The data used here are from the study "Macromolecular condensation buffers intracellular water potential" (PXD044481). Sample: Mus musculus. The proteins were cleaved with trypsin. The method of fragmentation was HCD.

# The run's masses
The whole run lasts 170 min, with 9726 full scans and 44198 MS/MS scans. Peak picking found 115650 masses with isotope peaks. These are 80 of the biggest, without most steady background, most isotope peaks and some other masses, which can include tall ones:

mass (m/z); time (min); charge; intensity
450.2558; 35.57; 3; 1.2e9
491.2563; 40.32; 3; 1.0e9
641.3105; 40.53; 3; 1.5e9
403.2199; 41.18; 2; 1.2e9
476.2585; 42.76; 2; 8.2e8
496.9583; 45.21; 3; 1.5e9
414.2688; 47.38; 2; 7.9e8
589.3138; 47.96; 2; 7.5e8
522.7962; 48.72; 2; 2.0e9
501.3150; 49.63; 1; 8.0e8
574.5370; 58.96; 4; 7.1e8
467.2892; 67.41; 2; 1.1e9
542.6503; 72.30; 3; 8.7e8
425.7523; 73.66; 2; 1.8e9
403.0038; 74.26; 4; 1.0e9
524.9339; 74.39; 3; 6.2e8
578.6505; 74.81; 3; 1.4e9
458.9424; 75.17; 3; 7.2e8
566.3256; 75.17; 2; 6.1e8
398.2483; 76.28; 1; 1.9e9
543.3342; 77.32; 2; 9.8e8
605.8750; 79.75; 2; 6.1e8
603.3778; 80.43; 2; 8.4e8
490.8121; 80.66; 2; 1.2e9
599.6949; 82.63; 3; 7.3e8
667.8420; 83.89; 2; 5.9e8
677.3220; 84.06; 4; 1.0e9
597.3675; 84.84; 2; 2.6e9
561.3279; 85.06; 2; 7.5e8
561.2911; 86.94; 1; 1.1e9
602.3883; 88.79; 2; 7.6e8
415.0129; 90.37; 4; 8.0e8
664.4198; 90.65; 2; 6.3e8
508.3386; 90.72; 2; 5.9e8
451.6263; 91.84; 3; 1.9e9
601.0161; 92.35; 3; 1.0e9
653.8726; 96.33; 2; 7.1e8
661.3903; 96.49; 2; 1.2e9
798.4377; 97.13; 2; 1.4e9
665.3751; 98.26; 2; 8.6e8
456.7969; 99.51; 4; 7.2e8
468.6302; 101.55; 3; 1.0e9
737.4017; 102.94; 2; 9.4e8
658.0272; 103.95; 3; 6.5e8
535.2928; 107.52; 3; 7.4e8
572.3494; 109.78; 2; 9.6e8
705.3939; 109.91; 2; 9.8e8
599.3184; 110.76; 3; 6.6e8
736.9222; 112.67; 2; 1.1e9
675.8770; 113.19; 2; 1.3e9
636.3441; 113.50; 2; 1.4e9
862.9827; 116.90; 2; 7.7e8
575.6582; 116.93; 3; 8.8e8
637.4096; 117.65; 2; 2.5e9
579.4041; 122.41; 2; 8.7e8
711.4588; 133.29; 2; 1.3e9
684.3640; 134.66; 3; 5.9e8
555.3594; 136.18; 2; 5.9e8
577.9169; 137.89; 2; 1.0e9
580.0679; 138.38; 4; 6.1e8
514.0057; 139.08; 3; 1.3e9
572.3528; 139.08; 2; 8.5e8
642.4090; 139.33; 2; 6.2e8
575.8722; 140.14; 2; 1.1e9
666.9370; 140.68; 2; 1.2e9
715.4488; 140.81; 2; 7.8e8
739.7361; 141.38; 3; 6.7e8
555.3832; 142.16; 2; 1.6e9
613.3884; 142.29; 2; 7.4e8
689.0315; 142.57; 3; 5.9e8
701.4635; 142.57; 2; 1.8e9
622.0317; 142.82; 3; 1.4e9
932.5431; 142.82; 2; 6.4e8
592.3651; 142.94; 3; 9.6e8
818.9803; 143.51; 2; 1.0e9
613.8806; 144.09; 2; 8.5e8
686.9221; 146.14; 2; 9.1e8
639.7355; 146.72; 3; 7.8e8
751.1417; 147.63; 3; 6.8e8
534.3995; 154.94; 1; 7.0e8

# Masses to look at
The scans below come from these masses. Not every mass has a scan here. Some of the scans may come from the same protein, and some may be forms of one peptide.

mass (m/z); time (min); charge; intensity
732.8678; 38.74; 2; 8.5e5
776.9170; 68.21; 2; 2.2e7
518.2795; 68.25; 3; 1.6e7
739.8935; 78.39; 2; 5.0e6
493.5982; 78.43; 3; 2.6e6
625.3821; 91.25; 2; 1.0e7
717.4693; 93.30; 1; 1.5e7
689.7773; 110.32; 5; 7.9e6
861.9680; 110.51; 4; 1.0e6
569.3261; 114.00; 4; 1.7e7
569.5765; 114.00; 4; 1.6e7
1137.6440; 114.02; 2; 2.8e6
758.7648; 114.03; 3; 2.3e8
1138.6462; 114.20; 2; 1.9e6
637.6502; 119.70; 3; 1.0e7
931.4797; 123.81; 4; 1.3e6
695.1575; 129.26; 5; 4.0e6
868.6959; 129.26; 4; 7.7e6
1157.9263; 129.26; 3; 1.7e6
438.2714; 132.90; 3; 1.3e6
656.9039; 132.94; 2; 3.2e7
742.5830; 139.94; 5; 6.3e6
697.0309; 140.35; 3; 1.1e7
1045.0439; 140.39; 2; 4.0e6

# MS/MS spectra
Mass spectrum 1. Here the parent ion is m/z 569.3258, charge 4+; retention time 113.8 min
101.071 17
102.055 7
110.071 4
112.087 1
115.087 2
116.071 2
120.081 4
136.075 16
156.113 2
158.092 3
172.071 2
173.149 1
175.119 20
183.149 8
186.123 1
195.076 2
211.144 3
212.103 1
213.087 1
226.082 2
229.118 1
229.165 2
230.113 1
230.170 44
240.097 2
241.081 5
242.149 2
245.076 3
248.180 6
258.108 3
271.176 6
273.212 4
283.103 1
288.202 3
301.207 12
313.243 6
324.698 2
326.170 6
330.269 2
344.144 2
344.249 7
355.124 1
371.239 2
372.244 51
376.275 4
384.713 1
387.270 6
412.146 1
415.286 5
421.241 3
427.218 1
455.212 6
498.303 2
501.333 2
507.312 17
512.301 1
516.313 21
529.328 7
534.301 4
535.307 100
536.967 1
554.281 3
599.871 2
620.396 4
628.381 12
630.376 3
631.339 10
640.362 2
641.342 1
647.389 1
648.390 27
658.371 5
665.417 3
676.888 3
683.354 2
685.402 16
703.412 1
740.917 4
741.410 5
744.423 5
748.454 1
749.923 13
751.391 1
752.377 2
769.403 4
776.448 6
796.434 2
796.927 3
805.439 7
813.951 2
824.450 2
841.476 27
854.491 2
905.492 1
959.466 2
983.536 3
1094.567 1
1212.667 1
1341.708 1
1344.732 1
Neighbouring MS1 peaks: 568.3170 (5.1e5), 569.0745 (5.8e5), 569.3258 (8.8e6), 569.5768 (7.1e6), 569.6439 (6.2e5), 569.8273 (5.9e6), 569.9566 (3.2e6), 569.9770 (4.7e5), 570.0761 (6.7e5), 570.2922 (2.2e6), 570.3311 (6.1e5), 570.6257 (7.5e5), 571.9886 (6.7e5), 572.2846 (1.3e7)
Plausible peptides:
1. [+229.1629]-AAYLQENGK[+229.1629]PLDEVLR | 0.99
Source protein: Annexin A1 (Anxa1, P10107)
Peak labels:
535.307: b3
372.244: b2
230.170: whole tag
841.476: y7
648.390: b4
516.313: y4
175.119: y1
507.312: a3
101.071: imm Q
136.075: imm Y
685.402: y10++
749.923: y11++
301.207: b1
628.381: y9++
631.339: y5
183.149: int. PL-CO
344.249: a2
102.055: imm E
805.439: y12-NH3++
529.328: int. NGK[+229.1629]
776.448: b5
326.170: int. PLD
271.176: y2-NH3
387.270: y3
455.212: int. PLDE
741.410: y11-NH3++
415.286: int. GK[+229.1629]
744.423: y6
658.371: int. ENGK[+229.1629]
620.396: a4
740.917: y11-H2O++
273.212: a1
158.092: y1-NH3
676.888: y10-NH3++
288.202: y2
630.376: b4-H2O
421.241: y7++
245.076: int. DE
258.108: int. QE
554.281: int. PLDEV
211.144: int. PL
599.871: y8++
813.951: y12++
242.149: int. LQ
240.097: int. QE-H2O
498.303: y4-H2O
344.144: int. DEV
172.071: int. NG
824.450: y7-NH3
905.492: b6
229.118: int. LD
112.087: imm R-NH3
748.454: a5
230.113: int. QE-CO

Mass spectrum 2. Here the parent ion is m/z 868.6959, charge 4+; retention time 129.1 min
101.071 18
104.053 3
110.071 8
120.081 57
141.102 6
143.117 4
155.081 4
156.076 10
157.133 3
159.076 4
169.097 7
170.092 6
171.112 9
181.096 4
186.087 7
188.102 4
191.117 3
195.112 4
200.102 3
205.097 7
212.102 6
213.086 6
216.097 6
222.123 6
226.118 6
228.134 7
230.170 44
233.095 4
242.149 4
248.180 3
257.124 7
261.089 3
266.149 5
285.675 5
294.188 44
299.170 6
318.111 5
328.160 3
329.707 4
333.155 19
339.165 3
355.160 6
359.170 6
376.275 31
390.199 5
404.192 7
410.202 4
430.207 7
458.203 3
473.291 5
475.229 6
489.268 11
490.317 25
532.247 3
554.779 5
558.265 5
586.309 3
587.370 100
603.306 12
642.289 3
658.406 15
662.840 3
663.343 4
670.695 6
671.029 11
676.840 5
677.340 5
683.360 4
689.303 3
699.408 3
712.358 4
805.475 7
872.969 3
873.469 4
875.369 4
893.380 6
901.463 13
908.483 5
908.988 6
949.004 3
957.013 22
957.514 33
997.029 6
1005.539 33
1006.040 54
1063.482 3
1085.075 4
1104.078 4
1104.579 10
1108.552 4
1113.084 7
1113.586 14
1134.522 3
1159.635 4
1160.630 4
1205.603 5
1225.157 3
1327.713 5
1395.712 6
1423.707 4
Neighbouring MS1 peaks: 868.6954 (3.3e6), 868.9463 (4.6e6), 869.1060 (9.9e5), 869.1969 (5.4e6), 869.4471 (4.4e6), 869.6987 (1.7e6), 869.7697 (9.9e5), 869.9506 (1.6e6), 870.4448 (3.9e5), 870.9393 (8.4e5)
Plausible peptides:
1. FGQAATMEGIGAIGGTPPAFNRPAPGAEFAPNK[+229.1629] | 0.99
Source protein: Non-POU domain-containing octamer-binding protein (Nono, Q99K48)
Peak labels:
587.370: y3
120.081: imm F
294.188: y3++
230.170: whole tag
957.514: y16++ M+1
376.275: y1
490.317: y2
957.013: y16++
333.155: b3
101.071: imm Q
658.406: y4
1113.586: y20++ M+1
671.029: y17+++ M+1
1104.579: y20-NH3++
171.112: int. GI
404.192: b4
257.124: int. GQA
1113.084: y20++
228.134: int. GIG
430.207: int. PAFN
205.097: b2
169.097: int. PA
186.087: int. GQ
805.475: y5
226.118: int. APG
997.029: y17-NH3++
475.229: b5
355.160: int. PGAE
216.097: int. GGT
893.380: b9
299.170: int. GIGA
908.988: y15++ M+1
212.102: int. PN
670.695: y17+++
141.102: int. PA-CO
285.675: y3-NH3++
558.265: b6-H2O
1205.603: b25++
473.291: y2-NH3
318.111: int. MEG
908.483: y15++
266.149: int. PPA
1327.713: y11
1160.630: y21-H2O++
242.149: int. IGA
1104.078: y20-H2O++
195.112: int. PP
233.095: int. TM
1159.635: y9
155.081: int. PG
329.707: y4++
159.076: int. GT
143.117: int. GI-CO
683.360: int. PPAFNR
875.369: b9-H2O
873.469: y14++ M+1
1134.522: b12
261.089: int. ME
200.102: int. QA
328.160: int. GQAA
1063.482: b11
104.053: imm M
458.203: b5-NH3
872.969: y14++
689.303: b7-H2O
586.309: int. PAFNR

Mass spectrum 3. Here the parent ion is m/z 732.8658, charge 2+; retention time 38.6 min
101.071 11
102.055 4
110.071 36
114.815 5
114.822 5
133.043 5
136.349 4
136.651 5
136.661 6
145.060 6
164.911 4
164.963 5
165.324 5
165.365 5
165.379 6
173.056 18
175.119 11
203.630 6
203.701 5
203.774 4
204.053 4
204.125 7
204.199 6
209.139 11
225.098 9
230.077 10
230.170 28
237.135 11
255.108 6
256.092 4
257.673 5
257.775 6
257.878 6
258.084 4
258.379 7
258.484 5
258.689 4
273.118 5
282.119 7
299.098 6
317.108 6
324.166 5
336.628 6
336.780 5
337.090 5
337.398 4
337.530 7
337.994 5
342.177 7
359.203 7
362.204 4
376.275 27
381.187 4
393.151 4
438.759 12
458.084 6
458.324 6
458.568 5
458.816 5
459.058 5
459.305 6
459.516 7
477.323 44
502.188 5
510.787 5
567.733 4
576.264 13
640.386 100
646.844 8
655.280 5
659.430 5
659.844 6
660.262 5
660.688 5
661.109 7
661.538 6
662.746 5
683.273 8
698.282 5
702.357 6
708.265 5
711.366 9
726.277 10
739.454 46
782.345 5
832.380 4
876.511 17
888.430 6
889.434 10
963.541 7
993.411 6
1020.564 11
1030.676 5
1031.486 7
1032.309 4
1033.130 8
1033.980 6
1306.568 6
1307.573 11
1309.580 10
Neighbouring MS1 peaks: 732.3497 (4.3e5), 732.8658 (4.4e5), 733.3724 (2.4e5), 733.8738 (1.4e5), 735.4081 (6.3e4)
Plausible peptides: no peptide assigned

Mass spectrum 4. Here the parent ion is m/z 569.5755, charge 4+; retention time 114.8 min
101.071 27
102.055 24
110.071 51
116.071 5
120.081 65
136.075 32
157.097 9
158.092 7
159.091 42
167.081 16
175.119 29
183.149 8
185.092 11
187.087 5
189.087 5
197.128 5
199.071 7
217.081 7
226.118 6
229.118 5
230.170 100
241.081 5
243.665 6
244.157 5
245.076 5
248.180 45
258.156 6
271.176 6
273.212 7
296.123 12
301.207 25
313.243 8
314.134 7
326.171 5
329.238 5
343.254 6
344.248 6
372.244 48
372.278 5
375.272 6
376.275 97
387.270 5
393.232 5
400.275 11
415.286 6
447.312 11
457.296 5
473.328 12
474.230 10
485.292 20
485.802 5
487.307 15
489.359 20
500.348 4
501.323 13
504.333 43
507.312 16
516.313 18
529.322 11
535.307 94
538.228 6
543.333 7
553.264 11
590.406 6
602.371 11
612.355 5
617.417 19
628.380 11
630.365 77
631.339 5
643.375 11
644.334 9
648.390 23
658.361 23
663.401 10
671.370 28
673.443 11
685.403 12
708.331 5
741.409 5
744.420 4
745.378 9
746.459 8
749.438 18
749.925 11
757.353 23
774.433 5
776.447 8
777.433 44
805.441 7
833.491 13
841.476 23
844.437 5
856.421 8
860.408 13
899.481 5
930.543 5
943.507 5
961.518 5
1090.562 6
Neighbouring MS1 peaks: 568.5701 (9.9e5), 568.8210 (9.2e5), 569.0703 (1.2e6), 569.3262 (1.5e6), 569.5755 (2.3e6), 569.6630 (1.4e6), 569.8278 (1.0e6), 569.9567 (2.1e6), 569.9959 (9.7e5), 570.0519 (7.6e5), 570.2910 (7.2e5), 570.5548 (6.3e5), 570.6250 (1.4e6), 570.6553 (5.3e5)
Plausible peptides:
1. [+229.1629]-AAYLQENGK[+229.1629]PLDEVLR at M+1 | 0.95
Source protein: Annexin A1 (Anxa1, P10107)
Peak labels:
230.170: whole tag
535.307: b3
372.244: b2
136.075: imm Y
175.119: y1
101.071: imm Q
301.207: b1
102.055: imm E
648.390: b4
841.476: y7
516.313: y4
507.312: a3
685.403: y10++
628.380: y9++
749.925: y11++
776.447: b5
273.212: a1
805.441: y12-NH3++
158.092: y1-NH3
271.176: y2-NH3
344.248: a2
387.270: y3
631.339: y5
943.507: y14-NH3++
326.171: int. PLD
741.409: y11-NH3++
744.420: y6

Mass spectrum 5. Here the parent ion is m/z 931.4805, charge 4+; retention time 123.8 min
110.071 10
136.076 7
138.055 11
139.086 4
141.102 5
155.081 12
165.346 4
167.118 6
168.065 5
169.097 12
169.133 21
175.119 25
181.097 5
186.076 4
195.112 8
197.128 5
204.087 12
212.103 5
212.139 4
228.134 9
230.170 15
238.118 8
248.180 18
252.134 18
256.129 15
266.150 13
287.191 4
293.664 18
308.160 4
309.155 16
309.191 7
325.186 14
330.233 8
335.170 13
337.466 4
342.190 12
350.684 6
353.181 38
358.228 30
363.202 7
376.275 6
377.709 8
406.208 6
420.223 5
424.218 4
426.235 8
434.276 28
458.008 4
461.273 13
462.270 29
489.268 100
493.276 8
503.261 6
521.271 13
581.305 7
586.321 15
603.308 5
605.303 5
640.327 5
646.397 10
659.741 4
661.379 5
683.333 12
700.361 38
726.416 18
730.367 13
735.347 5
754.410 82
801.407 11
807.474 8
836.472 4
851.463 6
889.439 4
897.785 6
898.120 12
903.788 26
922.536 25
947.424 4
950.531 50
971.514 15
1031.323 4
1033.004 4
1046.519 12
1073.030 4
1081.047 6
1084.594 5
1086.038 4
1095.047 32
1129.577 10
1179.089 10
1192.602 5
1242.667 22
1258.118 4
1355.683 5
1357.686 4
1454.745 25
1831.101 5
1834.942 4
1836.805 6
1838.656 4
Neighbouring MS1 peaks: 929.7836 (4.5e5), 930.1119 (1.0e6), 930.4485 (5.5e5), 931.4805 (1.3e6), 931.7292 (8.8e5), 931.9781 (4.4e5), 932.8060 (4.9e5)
Plausible peptides:
1. [+229.1629]-GAMPPAPVPPGTPAPPGPATMM[+15.9949]PDGTLGLTPPTTER | 0.50
2. [+229.1629]-GAMPPAPVPPGTPAPPGPATM[+15.9949]MPDGTLGLTPPTTER | 0.40
The site of the modification is ambiguous.
Source protein: Non-POU domain-containing octamer-binding protein (Nono, Q99K48)
Peak labels under the best match:
489.268: b3
754.410: b6
950.531: b8
700.361: y6
353.181: int. PPGT
358.228: b2
462.270: int. PPAPV
175.119: y1
922.536: a8
1454.745: y14
1242.667: y12
726.416: a6
252.134: int. PPG
230.170: whole tag
256.129: int. PGT
971.514: y9
586.321: b4
521.271: int. PPGTPA
266.150: int. PPA
461.273: a3
683.333: y6-NH3
801.407: y7
330.233: a2
238.118: int. PGT-H2O
363.202: int. PPAP
851.463: b7
350.684: y6++
1084.594: y10
603.308: y5
420.223: int. PAPPG
424.218: int. PGTPA
1357.686: y13
287.191: b1

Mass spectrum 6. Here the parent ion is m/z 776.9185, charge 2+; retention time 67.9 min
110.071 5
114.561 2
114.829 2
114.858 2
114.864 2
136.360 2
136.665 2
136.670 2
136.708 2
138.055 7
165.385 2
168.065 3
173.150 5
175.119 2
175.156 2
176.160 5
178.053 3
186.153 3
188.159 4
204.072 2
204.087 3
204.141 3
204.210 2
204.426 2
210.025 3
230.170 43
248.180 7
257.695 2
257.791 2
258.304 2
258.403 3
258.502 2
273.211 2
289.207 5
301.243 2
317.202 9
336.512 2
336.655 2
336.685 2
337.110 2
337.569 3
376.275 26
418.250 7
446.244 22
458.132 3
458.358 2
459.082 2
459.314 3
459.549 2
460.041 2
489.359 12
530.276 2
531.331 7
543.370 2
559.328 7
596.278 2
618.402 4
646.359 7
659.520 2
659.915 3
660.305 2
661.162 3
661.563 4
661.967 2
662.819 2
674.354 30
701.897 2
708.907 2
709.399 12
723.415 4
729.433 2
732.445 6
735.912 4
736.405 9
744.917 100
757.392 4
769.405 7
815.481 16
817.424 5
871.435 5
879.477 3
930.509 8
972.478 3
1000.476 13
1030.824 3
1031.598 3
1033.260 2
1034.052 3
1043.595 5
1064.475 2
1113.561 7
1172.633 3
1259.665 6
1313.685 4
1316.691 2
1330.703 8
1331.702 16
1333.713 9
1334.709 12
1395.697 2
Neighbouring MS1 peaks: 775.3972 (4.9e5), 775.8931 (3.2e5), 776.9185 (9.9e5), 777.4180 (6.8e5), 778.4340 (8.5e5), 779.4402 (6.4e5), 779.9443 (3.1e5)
Plausible peptides:
1. [+229.1629]-SEIDM[+15.9949]NEIK[+229.1629] | 0.99
Source protein: Annexin A1 (Anxa1, P10107)
Peak labels:
744.917: p-CH4SO++
230.170: whole tag
674.354: b4
376.275: y1
446.244: b2
815.481: y5-CH4SO
1000.476: b7-CH4SO
489.359: y2
317.202: b1
930.509: y6-CH4SO
646.359: a4
1113.561: b8-CH4SO
559.328: b3
531.331: a3
418.250: a2
732.445: y4
1043.595: y7-CH4SO
871.435: b6-CH4SO
289.207: a1
757.392: b5-CH4SO
618.402: y3
1172.633: y8-CH4SO
879.477: y5
1064.475: b7

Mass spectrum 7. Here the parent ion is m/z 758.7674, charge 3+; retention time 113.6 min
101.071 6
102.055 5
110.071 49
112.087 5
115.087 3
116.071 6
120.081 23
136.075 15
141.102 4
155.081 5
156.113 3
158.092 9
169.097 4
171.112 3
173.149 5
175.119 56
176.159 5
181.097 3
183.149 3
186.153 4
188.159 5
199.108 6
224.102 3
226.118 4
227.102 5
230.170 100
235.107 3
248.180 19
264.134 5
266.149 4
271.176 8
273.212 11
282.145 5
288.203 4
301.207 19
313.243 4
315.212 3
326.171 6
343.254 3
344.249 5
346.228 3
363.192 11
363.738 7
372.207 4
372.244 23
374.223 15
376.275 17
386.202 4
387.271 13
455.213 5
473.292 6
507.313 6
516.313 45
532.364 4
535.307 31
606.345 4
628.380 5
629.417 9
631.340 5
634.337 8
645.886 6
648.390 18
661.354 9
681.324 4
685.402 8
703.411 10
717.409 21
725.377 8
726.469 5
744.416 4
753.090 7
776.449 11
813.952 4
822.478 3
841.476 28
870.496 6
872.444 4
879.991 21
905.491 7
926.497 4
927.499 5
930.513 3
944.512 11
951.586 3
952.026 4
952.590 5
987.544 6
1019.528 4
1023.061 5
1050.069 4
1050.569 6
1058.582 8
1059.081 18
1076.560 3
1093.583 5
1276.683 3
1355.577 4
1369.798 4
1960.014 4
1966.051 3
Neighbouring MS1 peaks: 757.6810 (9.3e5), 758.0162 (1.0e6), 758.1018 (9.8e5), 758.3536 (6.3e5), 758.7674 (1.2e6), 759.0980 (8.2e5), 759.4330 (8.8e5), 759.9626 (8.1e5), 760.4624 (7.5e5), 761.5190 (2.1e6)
Same neutral mass as scan 1, at another charge and at about the same time. Recurring here: scan 1's y3, y4, y5, y6, y7, y9++, y10++ and y12++.
Plausible peptides:
1. [+229.1629]-AAYLQENGK[+229.1629]PLDEVLR | 0.99
Source protein: Annexin A1 (Anxa1, P10107)
Peak labels:
230.170: whole tag
175.119: y1
516.313: y4
535.307: b3
841.476: y7
372.244: b2
879.991: b12++
717.409: b9++
301.207: b1
648.390: b4
136.075: imm Y
387.271: y3
944.512: b13++
776.449: b5
273.212: a1
158.092: y1-NH3
271.176: y2-NH3
685.402: y10++
753.090: p-NH3+++
905.491: b6
326.171: int. PLD
101.071: imm Q
870.496: y13++
507.313: a3
987.544: y15++
455.213: int. PLDE
344.249: a2
102.055: imm E
628.380: y9++
112.087: imm R-NH3
631.340: y5
288.203: y2
813.952: y12++
744.416: y6
1369.798: y10
1019.528: b7
952.026: y14++
822.478: b11++
1076.560: b8
235.107: int. AY

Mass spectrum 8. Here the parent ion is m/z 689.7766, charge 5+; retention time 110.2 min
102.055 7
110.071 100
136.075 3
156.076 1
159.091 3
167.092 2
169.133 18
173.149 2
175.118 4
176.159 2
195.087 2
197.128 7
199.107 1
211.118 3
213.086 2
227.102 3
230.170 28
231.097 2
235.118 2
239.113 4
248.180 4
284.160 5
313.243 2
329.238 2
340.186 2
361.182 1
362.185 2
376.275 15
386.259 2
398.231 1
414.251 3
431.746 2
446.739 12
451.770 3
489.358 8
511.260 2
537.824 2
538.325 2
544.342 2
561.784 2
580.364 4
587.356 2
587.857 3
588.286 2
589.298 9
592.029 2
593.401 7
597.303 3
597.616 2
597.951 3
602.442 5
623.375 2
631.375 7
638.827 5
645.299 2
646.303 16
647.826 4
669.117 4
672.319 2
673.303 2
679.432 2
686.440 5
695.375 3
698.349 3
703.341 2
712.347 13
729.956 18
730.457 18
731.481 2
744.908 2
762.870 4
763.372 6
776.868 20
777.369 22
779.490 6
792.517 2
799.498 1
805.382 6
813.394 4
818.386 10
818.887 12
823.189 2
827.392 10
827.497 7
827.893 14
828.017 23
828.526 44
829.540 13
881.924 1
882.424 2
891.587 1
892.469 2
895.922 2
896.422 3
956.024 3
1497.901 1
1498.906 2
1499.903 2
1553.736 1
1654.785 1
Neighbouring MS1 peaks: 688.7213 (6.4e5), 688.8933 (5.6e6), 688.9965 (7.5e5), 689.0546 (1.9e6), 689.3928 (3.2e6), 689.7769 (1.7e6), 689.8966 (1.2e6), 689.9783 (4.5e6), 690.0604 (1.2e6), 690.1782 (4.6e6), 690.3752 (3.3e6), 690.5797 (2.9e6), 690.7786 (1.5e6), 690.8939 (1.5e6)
Plausible peptides:
1. [+229.1629]-VYREDETATEETHPVSWK[+229.1629]PEIIK[+229.1629] | 0.99
Source protein: Pleiotropic regulator 1 (Plrg1, Q922V4)
Peak labels:
110.071: imm H
828.526: y10++ M+1
230.170: whole tag
828.017: y10++
777.369: b11++ M+1
776.868: b11++
730.457: y8++ M+1
729.956: y8++
169.133: int. PV-CO
376.275: y1
827.893: b12++ M+1
712.347: b10++
818.887: b12-H2O++ M+1
446.739: b5++
827.392: b12++
818.386: b12-H2O++
489.358: y2
631.375: b3-NH3
197.128: int. PV
827.497: int. PVSWK[+229.1629]
593.401: y6++
102.055: imm E
779.490: y9++
638.827: b9-H2O++
602.442: y3
284.160: int. PVS
686.440: y7++
647.826: b9++
239.113: int. TH
227.102: int. PE
211.118: int. TH-CO
597.303: b8++
136.075: imm Y
896.422: b13++ M+1
159.091: imm W
597.951: b13+++ M+1
703.341: b10-H2O++
231.097: int. ET
329.238: b1
511.260: b6++
544.342: int. WK[+229.1629]
213.086: int. ET-H2O
895.922: b13++
561.784: b7++
235.118: int. HP
892.469: b5
340.186: int. PEI
731.481: y4
597.616: b13+++
199.107: int. PE-CO

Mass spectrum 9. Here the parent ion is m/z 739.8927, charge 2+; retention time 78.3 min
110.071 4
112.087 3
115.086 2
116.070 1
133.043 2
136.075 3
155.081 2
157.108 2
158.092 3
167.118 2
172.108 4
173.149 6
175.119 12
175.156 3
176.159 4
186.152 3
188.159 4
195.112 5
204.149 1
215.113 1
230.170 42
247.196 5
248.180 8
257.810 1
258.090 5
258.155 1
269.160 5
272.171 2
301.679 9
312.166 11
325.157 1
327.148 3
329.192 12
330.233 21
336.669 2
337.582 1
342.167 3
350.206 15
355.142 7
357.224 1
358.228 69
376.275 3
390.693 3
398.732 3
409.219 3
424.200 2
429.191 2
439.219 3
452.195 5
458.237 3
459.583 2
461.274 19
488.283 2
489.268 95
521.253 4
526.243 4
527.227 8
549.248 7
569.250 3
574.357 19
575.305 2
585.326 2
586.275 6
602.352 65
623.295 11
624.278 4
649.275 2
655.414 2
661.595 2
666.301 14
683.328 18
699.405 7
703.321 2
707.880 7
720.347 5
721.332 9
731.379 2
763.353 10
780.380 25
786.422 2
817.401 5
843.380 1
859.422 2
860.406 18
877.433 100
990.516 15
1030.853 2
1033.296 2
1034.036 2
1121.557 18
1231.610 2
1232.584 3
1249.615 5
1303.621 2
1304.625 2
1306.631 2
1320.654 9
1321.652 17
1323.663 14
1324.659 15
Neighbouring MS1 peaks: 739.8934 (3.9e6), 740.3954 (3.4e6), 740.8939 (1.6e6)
Plausible peptides:
1. [+229.1629]-QMLPPPPC[+57.0215]PGR | 0.99
Source protein: SHC-transforming protein 1 (Shc1, P98083)
Peak labels:
877.433: y8
489.268: b2
358.228: b1
602.352: b3
230.170: whole tag
780.380: y7
330.233: a1
574.357: a3
461.274: a2
1121.557: y10
683.328: y6
860.406: y8-NH3
990.516: y9
666.301: y6-NH3
175.119: y1
329.192: y3
312.166: y3-NH3
763.353: y7-NH3
699.405: b4
549.248: int. PPPPC[+57.0215]
355.142: int. PPC[+57.0215]
586.275: y5
452.195: int. PPPC[+57.0215]
258.090: int. PC[+57.0215]
195.112: int. PP
158.092: y1-NH3
112.087: imm R-NH3
390.693: y7++
342.167: y6++
439.219: y8++
569.250: y5-NH3
731.379: p-NH3++
133.043: imm C(cam)
155.081: int. PG
167.118: int. PP-CO
157.108: y1-H2O
585.326: b3-NH3
215.113: y2-NH3

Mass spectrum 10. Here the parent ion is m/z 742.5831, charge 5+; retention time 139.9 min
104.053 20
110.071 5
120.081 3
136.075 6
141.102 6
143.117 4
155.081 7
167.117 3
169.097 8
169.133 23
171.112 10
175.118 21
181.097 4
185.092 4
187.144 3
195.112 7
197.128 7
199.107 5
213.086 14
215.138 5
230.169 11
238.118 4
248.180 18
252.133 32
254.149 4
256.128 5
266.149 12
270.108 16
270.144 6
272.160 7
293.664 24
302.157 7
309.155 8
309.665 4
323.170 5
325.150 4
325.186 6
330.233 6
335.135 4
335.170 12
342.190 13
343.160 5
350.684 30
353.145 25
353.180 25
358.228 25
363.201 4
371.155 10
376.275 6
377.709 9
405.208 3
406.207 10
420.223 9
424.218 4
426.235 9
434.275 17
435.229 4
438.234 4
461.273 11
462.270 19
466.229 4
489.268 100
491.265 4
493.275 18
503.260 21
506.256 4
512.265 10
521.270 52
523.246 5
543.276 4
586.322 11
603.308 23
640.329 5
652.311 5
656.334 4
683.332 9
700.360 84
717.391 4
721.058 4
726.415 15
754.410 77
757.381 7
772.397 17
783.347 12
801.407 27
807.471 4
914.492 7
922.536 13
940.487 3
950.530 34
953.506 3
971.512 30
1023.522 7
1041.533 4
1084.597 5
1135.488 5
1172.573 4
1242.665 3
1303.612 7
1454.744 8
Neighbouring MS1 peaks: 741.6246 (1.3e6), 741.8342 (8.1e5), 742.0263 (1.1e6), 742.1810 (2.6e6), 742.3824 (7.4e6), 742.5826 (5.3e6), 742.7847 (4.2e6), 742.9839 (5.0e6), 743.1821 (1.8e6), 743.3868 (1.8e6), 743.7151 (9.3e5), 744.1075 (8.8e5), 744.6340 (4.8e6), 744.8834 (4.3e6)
Plausible peptides:
1. [+229.1629]-GAMPPAPVPPGTPAPPGPATMMPDGTLGLTPPTTER at M+2 | 0.90
Source protein: Non-POU domain-containing octamer-binding protein (Nono, Q99K48)
Peak labels:
489.268: b3
700.360: y6
754.410: b6
521.270: int. PPGTPA
950.530: b8
252.133: int. PPG
971.512: y9
350.684: y6++
801.407: y7
353.180: int. PPGT
358.228: b2
169.133: int. PV-CO
603.308: y5
175.118: y1
104.053: imm M
462.270: int. PPAPV
270.108: int. PDG
726.415: a6
213.086: int. PD
922.536: a8
266.149: int. PPA
461.273: a3
230.169: whole tag
586.322: b4
171.112: int. LG
371.155: int. PDGT
683.332: y6-NH3
420.223: int. PAPPG
169.097: int. PA
1454.744: y14
195.112: int. PP
155.081: int. PG
914.492: y8
197.128: int. PV
302.157: y5++
272.160: int. GTL
141.102: int. PA-CO
270.144: int. TPA
330.233: a2
1084.597: y10
256.128: int. PGT
199.107: int. TP
215.138: int. TL
323.170: int. APPG
185.092: int. PD-CO
363.201: int. PPAP
143.117: int. LG-CO
424.218: int. PGTPA
238.118: int. PGT-H2O
254.149: int. GTL-H2O
506.256: y4
181.097: int. TP-H2O
953.506: y9-H2O
405.208: y3
167.117: int. PP-CO
1242.665: y12
187.144: int. TL-CO

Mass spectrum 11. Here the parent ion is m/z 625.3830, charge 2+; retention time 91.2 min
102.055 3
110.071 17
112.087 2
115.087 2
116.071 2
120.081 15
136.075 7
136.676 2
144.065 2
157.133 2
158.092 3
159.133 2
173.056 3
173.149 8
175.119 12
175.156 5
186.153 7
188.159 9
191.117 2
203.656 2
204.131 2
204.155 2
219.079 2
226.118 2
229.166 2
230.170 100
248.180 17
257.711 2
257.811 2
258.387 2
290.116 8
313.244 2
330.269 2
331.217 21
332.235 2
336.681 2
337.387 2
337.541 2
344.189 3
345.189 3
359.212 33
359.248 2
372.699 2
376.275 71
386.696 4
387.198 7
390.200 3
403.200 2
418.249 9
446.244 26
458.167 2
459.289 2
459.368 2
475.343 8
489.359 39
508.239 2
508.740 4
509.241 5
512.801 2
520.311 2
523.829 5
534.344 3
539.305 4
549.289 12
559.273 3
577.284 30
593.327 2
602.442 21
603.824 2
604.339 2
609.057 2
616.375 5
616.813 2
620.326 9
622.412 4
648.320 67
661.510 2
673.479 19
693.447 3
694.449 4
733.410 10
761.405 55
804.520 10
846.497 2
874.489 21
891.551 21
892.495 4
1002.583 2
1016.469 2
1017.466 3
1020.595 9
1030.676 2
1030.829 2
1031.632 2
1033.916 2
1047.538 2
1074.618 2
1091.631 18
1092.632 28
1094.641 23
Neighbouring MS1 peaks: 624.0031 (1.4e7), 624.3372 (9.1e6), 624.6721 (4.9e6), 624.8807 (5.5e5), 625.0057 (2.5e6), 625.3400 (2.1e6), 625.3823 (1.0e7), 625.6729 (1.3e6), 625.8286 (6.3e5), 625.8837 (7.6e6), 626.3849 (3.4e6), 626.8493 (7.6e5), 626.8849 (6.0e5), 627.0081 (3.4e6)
Plausible peptides:
1. [+229.1629]-ESMAIIK[+229.1629] | 0.99
Source protein: Ras-related GTP-binding protein C (Rragc, Q99K70)
Peak labels:
230.170: whole tag
376.275: y1
648.320: b4
761.405: b5
489.359: y2
359.212: b1
577.284: b3
446.244: b2
331.217: a1
602.442: y3
891.551: y6
874.489: b6
673.479: y4
549.289: a3
804.520: y5
733.410: a5
620.326: a4
418.249: a2
290.116: int. SMA
616.375: p-H2O++
102.055: imm E
559.273: b3-H2O
359.248: y1-NH3
219.079: int. SM
403.200: int. SMAI
846.497: a6

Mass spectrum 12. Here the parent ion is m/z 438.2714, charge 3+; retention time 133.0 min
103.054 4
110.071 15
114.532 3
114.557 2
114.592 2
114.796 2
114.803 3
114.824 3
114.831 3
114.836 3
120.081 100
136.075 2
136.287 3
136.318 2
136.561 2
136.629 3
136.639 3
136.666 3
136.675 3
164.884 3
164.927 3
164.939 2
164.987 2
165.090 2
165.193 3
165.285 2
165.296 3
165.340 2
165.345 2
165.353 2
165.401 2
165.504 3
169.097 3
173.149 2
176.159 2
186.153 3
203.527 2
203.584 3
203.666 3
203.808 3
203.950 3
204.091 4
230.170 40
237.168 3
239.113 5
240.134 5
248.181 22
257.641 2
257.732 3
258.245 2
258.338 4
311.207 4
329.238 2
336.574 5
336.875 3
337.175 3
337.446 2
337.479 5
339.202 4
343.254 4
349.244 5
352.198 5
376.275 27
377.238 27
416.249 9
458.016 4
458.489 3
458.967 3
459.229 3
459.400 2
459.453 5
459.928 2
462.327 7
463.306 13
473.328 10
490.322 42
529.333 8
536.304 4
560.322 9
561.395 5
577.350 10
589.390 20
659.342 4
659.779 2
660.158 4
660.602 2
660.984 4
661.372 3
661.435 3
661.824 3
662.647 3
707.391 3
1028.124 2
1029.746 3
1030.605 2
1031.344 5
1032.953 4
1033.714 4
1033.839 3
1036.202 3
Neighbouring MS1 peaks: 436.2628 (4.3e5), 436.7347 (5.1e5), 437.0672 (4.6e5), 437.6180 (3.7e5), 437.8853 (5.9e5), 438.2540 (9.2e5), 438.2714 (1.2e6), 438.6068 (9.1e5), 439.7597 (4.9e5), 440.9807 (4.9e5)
Plausible peptides:
1. [+229.1629]-FLVFNSK[+229.1629] | 0.50
2. [+229.1629]-FIVFNSK[+229.1629] | 0.50
The I/L forms fit the peaks equally well.
Source protein: Glycerol kinase 2 (Gk2, Q9WU65) (or a close relative)
Peak labels under the best match:
120.081: imm F
490.322: b2
230.170: whole tag
377.238: b1
376.275: y1
589.390: b3
463.306: y2
577.350: y3
560.322: y3-NH3
462.327: a2
561.395: a3
349.244: a1
707.391: y4-NH3

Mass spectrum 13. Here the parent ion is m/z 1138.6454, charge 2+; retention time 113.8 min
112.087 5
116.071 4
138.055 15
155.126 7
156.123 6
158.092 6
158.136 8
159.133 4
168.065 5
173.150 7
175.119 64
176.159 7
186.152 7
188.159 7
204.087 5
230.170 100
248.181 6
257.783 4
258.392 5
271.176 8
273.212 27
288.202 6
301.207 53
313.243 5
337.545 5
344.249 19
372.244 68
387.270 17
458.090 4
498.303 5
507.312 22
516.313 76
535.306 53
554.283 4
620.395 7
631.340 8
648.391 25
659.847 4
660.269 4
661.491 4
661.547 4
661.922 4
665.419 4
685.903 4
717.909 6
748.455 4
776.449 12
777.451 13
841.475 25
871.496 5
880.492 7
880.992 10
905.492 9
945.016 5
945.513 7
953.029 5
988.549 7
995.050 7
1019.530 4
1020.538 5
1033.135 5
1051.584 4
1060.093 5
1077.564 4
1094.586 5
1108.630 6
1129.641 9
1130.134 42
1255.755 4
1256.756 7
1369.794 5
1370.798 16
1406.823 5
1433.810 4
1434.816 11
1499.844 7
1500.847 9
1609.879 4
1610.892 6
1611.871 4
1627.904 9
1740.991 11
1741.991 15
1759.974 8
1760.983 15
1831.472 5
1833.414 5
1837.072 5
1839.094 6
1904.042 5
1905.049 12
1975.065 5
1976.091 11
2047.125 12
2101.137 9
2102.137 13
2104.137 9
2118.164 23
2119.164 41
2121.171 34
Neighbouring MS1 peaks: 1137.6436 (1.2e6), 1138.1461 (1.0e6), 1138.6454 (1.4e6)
Plausible peptides:
1. [+229.1629]-AAYLQEN[+0.9840]GK[+229.1629]PLDEVLR at M+1 | 0.90
Source protein: Annexin A1 (Anxa1, P10107)
Peak labels:
230.170: whole tag
516.313: y4
372.244: b2
175.119: y1
301.207: b1
535.306: b3
273.212: a1
648.391: b4
841.475: y7
507.312: a3
344.249: a2
387.270: y3
1370.798: y10
1760.983: b12 M+1
2102.137: b15 M+1
777.451: b5 M+1
776.449: b5
1905.049: y14 M+1
1434.816: b9
880.992: b12++ M+1
2101.137: b15
905.492: b6
1627.904: y12
1500.847: y11 M+1
271.176: y2-NH3
631.340: y5
1759.974: b12
880.492: b12++
1256.756: y9 M+1
1499.844: y11
620.395: a4
945.513: b13++ M+1
158.092: y1-NH3
288.202: y2
717.909: b9++
1610.892: y12-H2O M+1
498.303: y4-H2O
945.016: b13++
1904.042: y14
112.087: imm R-NH3
1975.065: y15
1255.755: y9
748.455: a5
1609.879: y12-H2O
554.283: int. PLDEV
685.903: y10++

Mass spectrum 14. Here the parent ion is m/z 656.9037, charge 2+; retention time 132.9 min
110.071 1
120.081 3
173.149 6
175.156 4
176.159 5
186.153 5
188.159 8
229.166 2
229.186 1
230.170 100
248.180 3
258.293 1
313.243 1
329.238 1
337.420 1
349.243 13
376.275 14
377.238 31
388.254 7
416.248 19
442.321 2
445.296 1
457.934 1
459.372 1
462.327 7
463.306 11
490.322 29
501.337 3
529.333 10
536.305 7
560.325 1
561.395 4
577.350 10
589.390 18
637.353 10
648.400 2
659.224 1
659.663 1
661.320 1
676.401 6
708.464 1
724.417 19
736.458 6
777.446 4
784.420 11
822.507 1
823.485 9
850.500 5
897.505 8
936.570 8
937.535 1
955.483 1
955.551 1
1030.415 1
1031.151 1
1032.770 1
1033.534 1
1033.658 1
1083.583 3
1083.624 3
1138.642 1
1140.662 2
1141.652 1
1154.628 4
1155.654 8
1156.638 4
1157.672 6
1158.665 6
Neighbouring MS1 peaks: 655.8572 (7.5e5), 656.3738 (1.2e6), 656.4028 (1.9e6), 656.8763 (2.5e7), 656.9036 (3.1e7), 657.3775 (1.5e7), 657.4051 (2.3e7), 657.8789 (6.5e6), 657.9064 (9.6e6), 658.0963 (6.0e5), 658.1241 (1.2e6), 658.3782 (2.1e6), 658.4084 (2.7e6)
Plausible peptides:
1. [+229.1629]-FLVFNSK[+229.1629] | 0.50
2. [+229.1629]-FIVFNSK[+229.1629] | 0.50
The I/L forms fit the peaks equally well.
Source protein: Glycerol kinase 2 (Gk2, Q9WU65) (or a close relative)
Peak labels under the best match:
230.170: whole tag
377.238: b1
490.322: b2
724.417: y4
589.390: b3
376.275: y1
349.243: a1
463.306: y2
577.350: y3
823.485: y5
936.570: y6
462.327: a2
736.458: b4
850.500: b5
561.395: a3
120.081: imm F
560.325: y3-NH3
822.507: a5
708.464: a4
445.296: y2-H2O
937.535: b6

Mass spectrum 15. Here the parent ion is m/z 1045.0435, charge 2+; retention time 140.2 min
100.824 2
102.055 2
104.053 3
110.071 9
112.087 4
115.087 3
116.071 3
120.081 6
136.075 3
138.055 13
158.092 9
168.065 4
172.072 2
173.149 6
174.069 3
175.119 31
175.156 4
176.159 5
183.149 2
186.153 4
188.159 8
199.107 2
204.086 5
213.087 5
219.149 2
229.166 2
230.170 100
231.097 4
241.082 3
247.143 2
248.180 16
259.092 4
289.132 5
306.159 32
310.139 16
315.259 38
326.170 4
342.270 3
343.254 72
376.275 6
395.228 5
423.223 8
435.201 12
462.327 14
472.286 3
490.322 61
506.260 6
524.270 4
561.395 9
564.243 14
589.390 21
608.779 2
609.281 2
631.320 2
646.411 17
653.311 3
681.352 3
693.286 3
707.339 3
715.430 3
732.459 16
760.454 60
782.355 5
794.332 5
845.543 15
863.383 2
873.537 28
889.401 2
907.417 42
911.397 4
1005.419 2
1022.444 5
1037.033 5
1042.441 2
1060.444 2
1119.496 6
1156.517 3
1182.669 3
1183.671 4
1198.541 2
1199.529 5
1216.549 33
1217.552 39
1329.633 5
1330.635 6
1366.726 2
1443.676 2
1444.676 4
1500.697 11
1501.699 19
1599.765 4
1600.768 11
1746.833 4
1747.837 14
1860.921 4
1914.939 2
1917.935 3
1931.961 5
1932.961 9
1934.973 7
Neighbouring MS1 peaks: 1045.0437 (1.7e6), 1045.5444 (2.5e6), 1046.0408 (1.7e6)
Plausible peptides:
1. [+229.1629]-LFVGNLPPDITEEEMR | 0.99
Source protein: Non-POU domain-containing octamer-binding protein (Nono, Q99K48)
Peak labels:
230.170: whole tag
343.254: b1
490.322: b2
760.454: b5
907.417: y7
1217.552: y10 M+1
315.259: a1
1216.549: y10
306.159: y2
175.119: y1
873.537: b6
589.390: b3
1501.699: y13 M+1
646.411: b4
732.459: a5
310.139: int. PPD
845.543: a6
462.327: a2
564.243: y4
435.201: y3
1500.697: y13
561.395: a3
158.092: y1-NH3
423.223: int. LPPD
1330.635: y11 M+1
1119.496: y9
120.081: imm F
213.087: int. PD
289.132: y2-NH3
1022.444: y8
1199.529: y10-NH3
1329.633: y11
794.332: y6
231.097: int. TE
112.087: imm R-NH3
1599.765: y14
1746.833: y15
259.092: int. EE
524.270: int. PPDIT
1183.671: b9 M+1
326.170: int. PDI
653.311: int. PPDITE
693.286: y5
1182.669: b9
241.082: int. EE-H2O
104.053: imm M
219.149: int. FV-CO
102.055: imm E
1198.541: y10-H2O
247.143: int. FV
172.072: int. GN
1443.676: y12
609.281: y10++ M+1
1005.419: y8-NH3
608.779: y10++
889.401: y7-H2O

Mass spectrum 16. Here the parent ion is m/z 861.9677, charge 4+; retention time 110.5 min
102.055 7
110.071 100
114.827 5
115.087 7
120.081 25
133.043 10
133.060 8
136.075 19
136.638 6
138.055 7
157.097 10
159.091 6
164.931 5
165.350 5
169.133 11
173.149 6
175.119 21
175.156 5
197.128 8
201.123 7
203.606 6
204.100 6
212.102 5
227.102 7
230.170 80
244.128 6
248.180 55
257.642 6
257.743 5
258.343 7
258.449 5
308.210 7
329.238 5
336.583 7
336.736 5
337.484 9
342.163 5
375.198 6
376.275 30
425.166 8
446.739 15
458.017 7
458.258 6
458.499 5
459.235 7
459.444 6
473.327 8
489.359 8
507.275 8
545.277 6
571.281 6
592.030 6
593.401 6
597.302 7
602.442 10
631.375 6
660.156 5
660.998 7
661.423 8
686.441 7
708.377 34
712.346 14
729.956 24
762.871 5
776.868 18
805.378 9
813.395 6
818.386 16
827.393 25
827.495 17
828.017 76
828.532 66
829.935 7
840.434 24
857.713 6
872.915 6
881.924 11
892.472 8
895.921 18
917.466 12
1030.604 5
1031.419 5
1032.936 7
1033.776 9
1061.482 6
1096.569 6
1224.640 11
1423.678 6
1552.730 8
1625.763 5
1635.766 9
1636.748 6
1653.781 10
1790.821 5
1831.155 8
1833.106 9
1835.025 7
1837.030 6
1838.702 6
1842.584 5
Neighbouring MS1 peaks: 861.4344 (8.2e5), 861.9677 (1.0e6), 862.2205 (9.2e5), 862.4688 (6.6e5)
The same neutral mass as scan 8, at another charge and at about the same time. The peaks in common include that scan's b13++, y1, y2, y3, y6++, y7++, y8++ and y10++.
Plausible peptides:
1. [+229.1629]-VYREDETATEETHPVSWK[+229.1629]PEIIK[+229.1629] | 0.99
Source protein: Pleiotropic regulator 1 (Plrg1, Q922V4)
Peak labels:
110.071: imm H
230.170: whole tag
828.017: y10++
828.532: y5
376.275: y1
827.393: b12++
729.956: y8++
136.075: imm Y
776.868: b11++
895.921: b13++
827.495: int. PVSWK[+229.1629]
818.386: b12-H2O++
446.739: b5++
712.346: b10++
169.133: int. PV-CO
602.442: y3
1653.781: b12
1635.766: b12-H2O
1552.730: b11
892.472: b5
197.128: int. PV
489.359: y2
597.302: b8++
227.102: int. PE
686.441: y7++
102.055: imm E
857.713: p-NH3++++
593.401: y6++
159.091: imm W
1636.748: b12-NH3
1423.678: b10
631.375: b3-NH3
329.238: b1
1790.821: b13

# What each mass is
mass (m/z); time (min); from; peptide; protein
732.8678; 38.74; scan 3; unlabelled; -
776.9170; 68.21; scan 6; [+229.1629]-SEIDM[+15.9949]NEIK[+229.1629]; Anxa1
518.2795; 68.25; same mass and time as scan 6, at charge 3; [+229.1629]-SEIDM[+15.9949]NEIK[+229.1629]; Anxa1
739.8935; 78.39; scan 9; [+229.1629]-QMLPPPPC[+57.0215]PGR; Shc1
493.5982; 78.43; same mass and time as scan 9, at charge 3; [+229.1629]-QMLPPPPC[+57.0215]PGR; Shc1
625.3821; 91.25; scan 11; [+229.1629]-ESMAIIK[+229.1629]; Rragc
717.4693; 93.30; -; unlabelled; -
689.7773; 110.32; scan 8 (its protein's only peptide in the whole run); [+229.1629]-VYREDETATEETHPVSWK[+229.1629]PEIIK[+229.1629]; Plrg1 (rests on one peptide)
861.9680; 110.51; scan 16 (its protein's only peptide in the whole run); [+229.1629]-VYREDETATEETHPVSWK[+229.1629]PEIIK[+229.1629]; Plrg1 (rests on one peptide)
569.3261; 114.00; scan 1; [+229.1629]-AAYLQENGK[+229.1629]PLDEVLR; Anxa1
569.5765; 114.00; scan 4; [+229.1629]-AAYLQENGK[+229.1629]PLDEVLR at M+1; Anxa1
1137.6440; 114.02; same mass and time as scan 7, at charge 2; [+229.1629]-AAYLQENGK[+229.1629]PLDEVLR; Anxa1
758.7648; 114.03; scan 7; [+229.1629]-AAYLQENGK[+229.1629]PLDEVLR; Anxa1
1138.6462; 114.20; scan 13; [+229.1629]-AAYLQEN[+0.9840]GK[+229.1629]PLDEVLR at M+1; Anxa1
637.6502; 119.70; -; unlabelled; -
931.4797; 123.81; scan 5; [+229.1629]-GAMPPAPVPPGTPAPPGPATMM[+15.9949]PDGTLGLTPPTTER (site uncertain); Nono
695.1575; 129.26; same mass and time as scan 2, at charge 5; FGQAATMEGIGAIGGTPPAFNRPAPGAEFAPNK[+229.1629]; Nono
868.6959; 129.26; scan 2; FGQAATMEGIGAIGGTPPAFNRPAPGAEFAPNK[+229.1629]; Nono
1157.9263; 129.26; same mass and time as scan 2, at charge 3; FGQAATMEGIGAIGGTPPAFNRPAPGAEFAPNK[+229.1629]; Nono
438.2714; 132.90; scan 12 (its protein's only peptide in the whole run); [+229.1629]-FLVFNSK[+229.1629] (I or L uncertain); Gk2 (or a close relative) (rests on one peptide)
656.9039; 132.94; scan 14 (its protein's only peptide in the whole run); [+229.1629]-FLVFNSK[+229.1629] (I or L uncertain); Gk2 (or a close relative) (rests on one peptide)
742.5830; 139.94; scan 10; [+229.1629]-GAMPPAPVPPGTPAPPGPATMMPDGTLGLTPPTTER at M+2; Nono
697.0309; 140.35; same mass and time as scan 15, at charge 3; [+229.1629]-LFVGNLPPDITEEEMR; Nono
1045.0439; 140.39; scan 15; [+229.1629]-LFVGNLPPDITEEEMR; Nono

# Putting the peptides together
- Scans 1, 4, 6, 7 and 13: 2 peptides of Annexin A1 (Anxa1, P10107). These scans cover residues 82-97 and 304-312 of its 346 residues.
- Scans 2, 5, 10 and 15: 3 peptides of Non-POU domain-containing octamer-binding protein (Nono, Q99K48). These scans cover residues 78-93 and 401-469 of its 473 residues.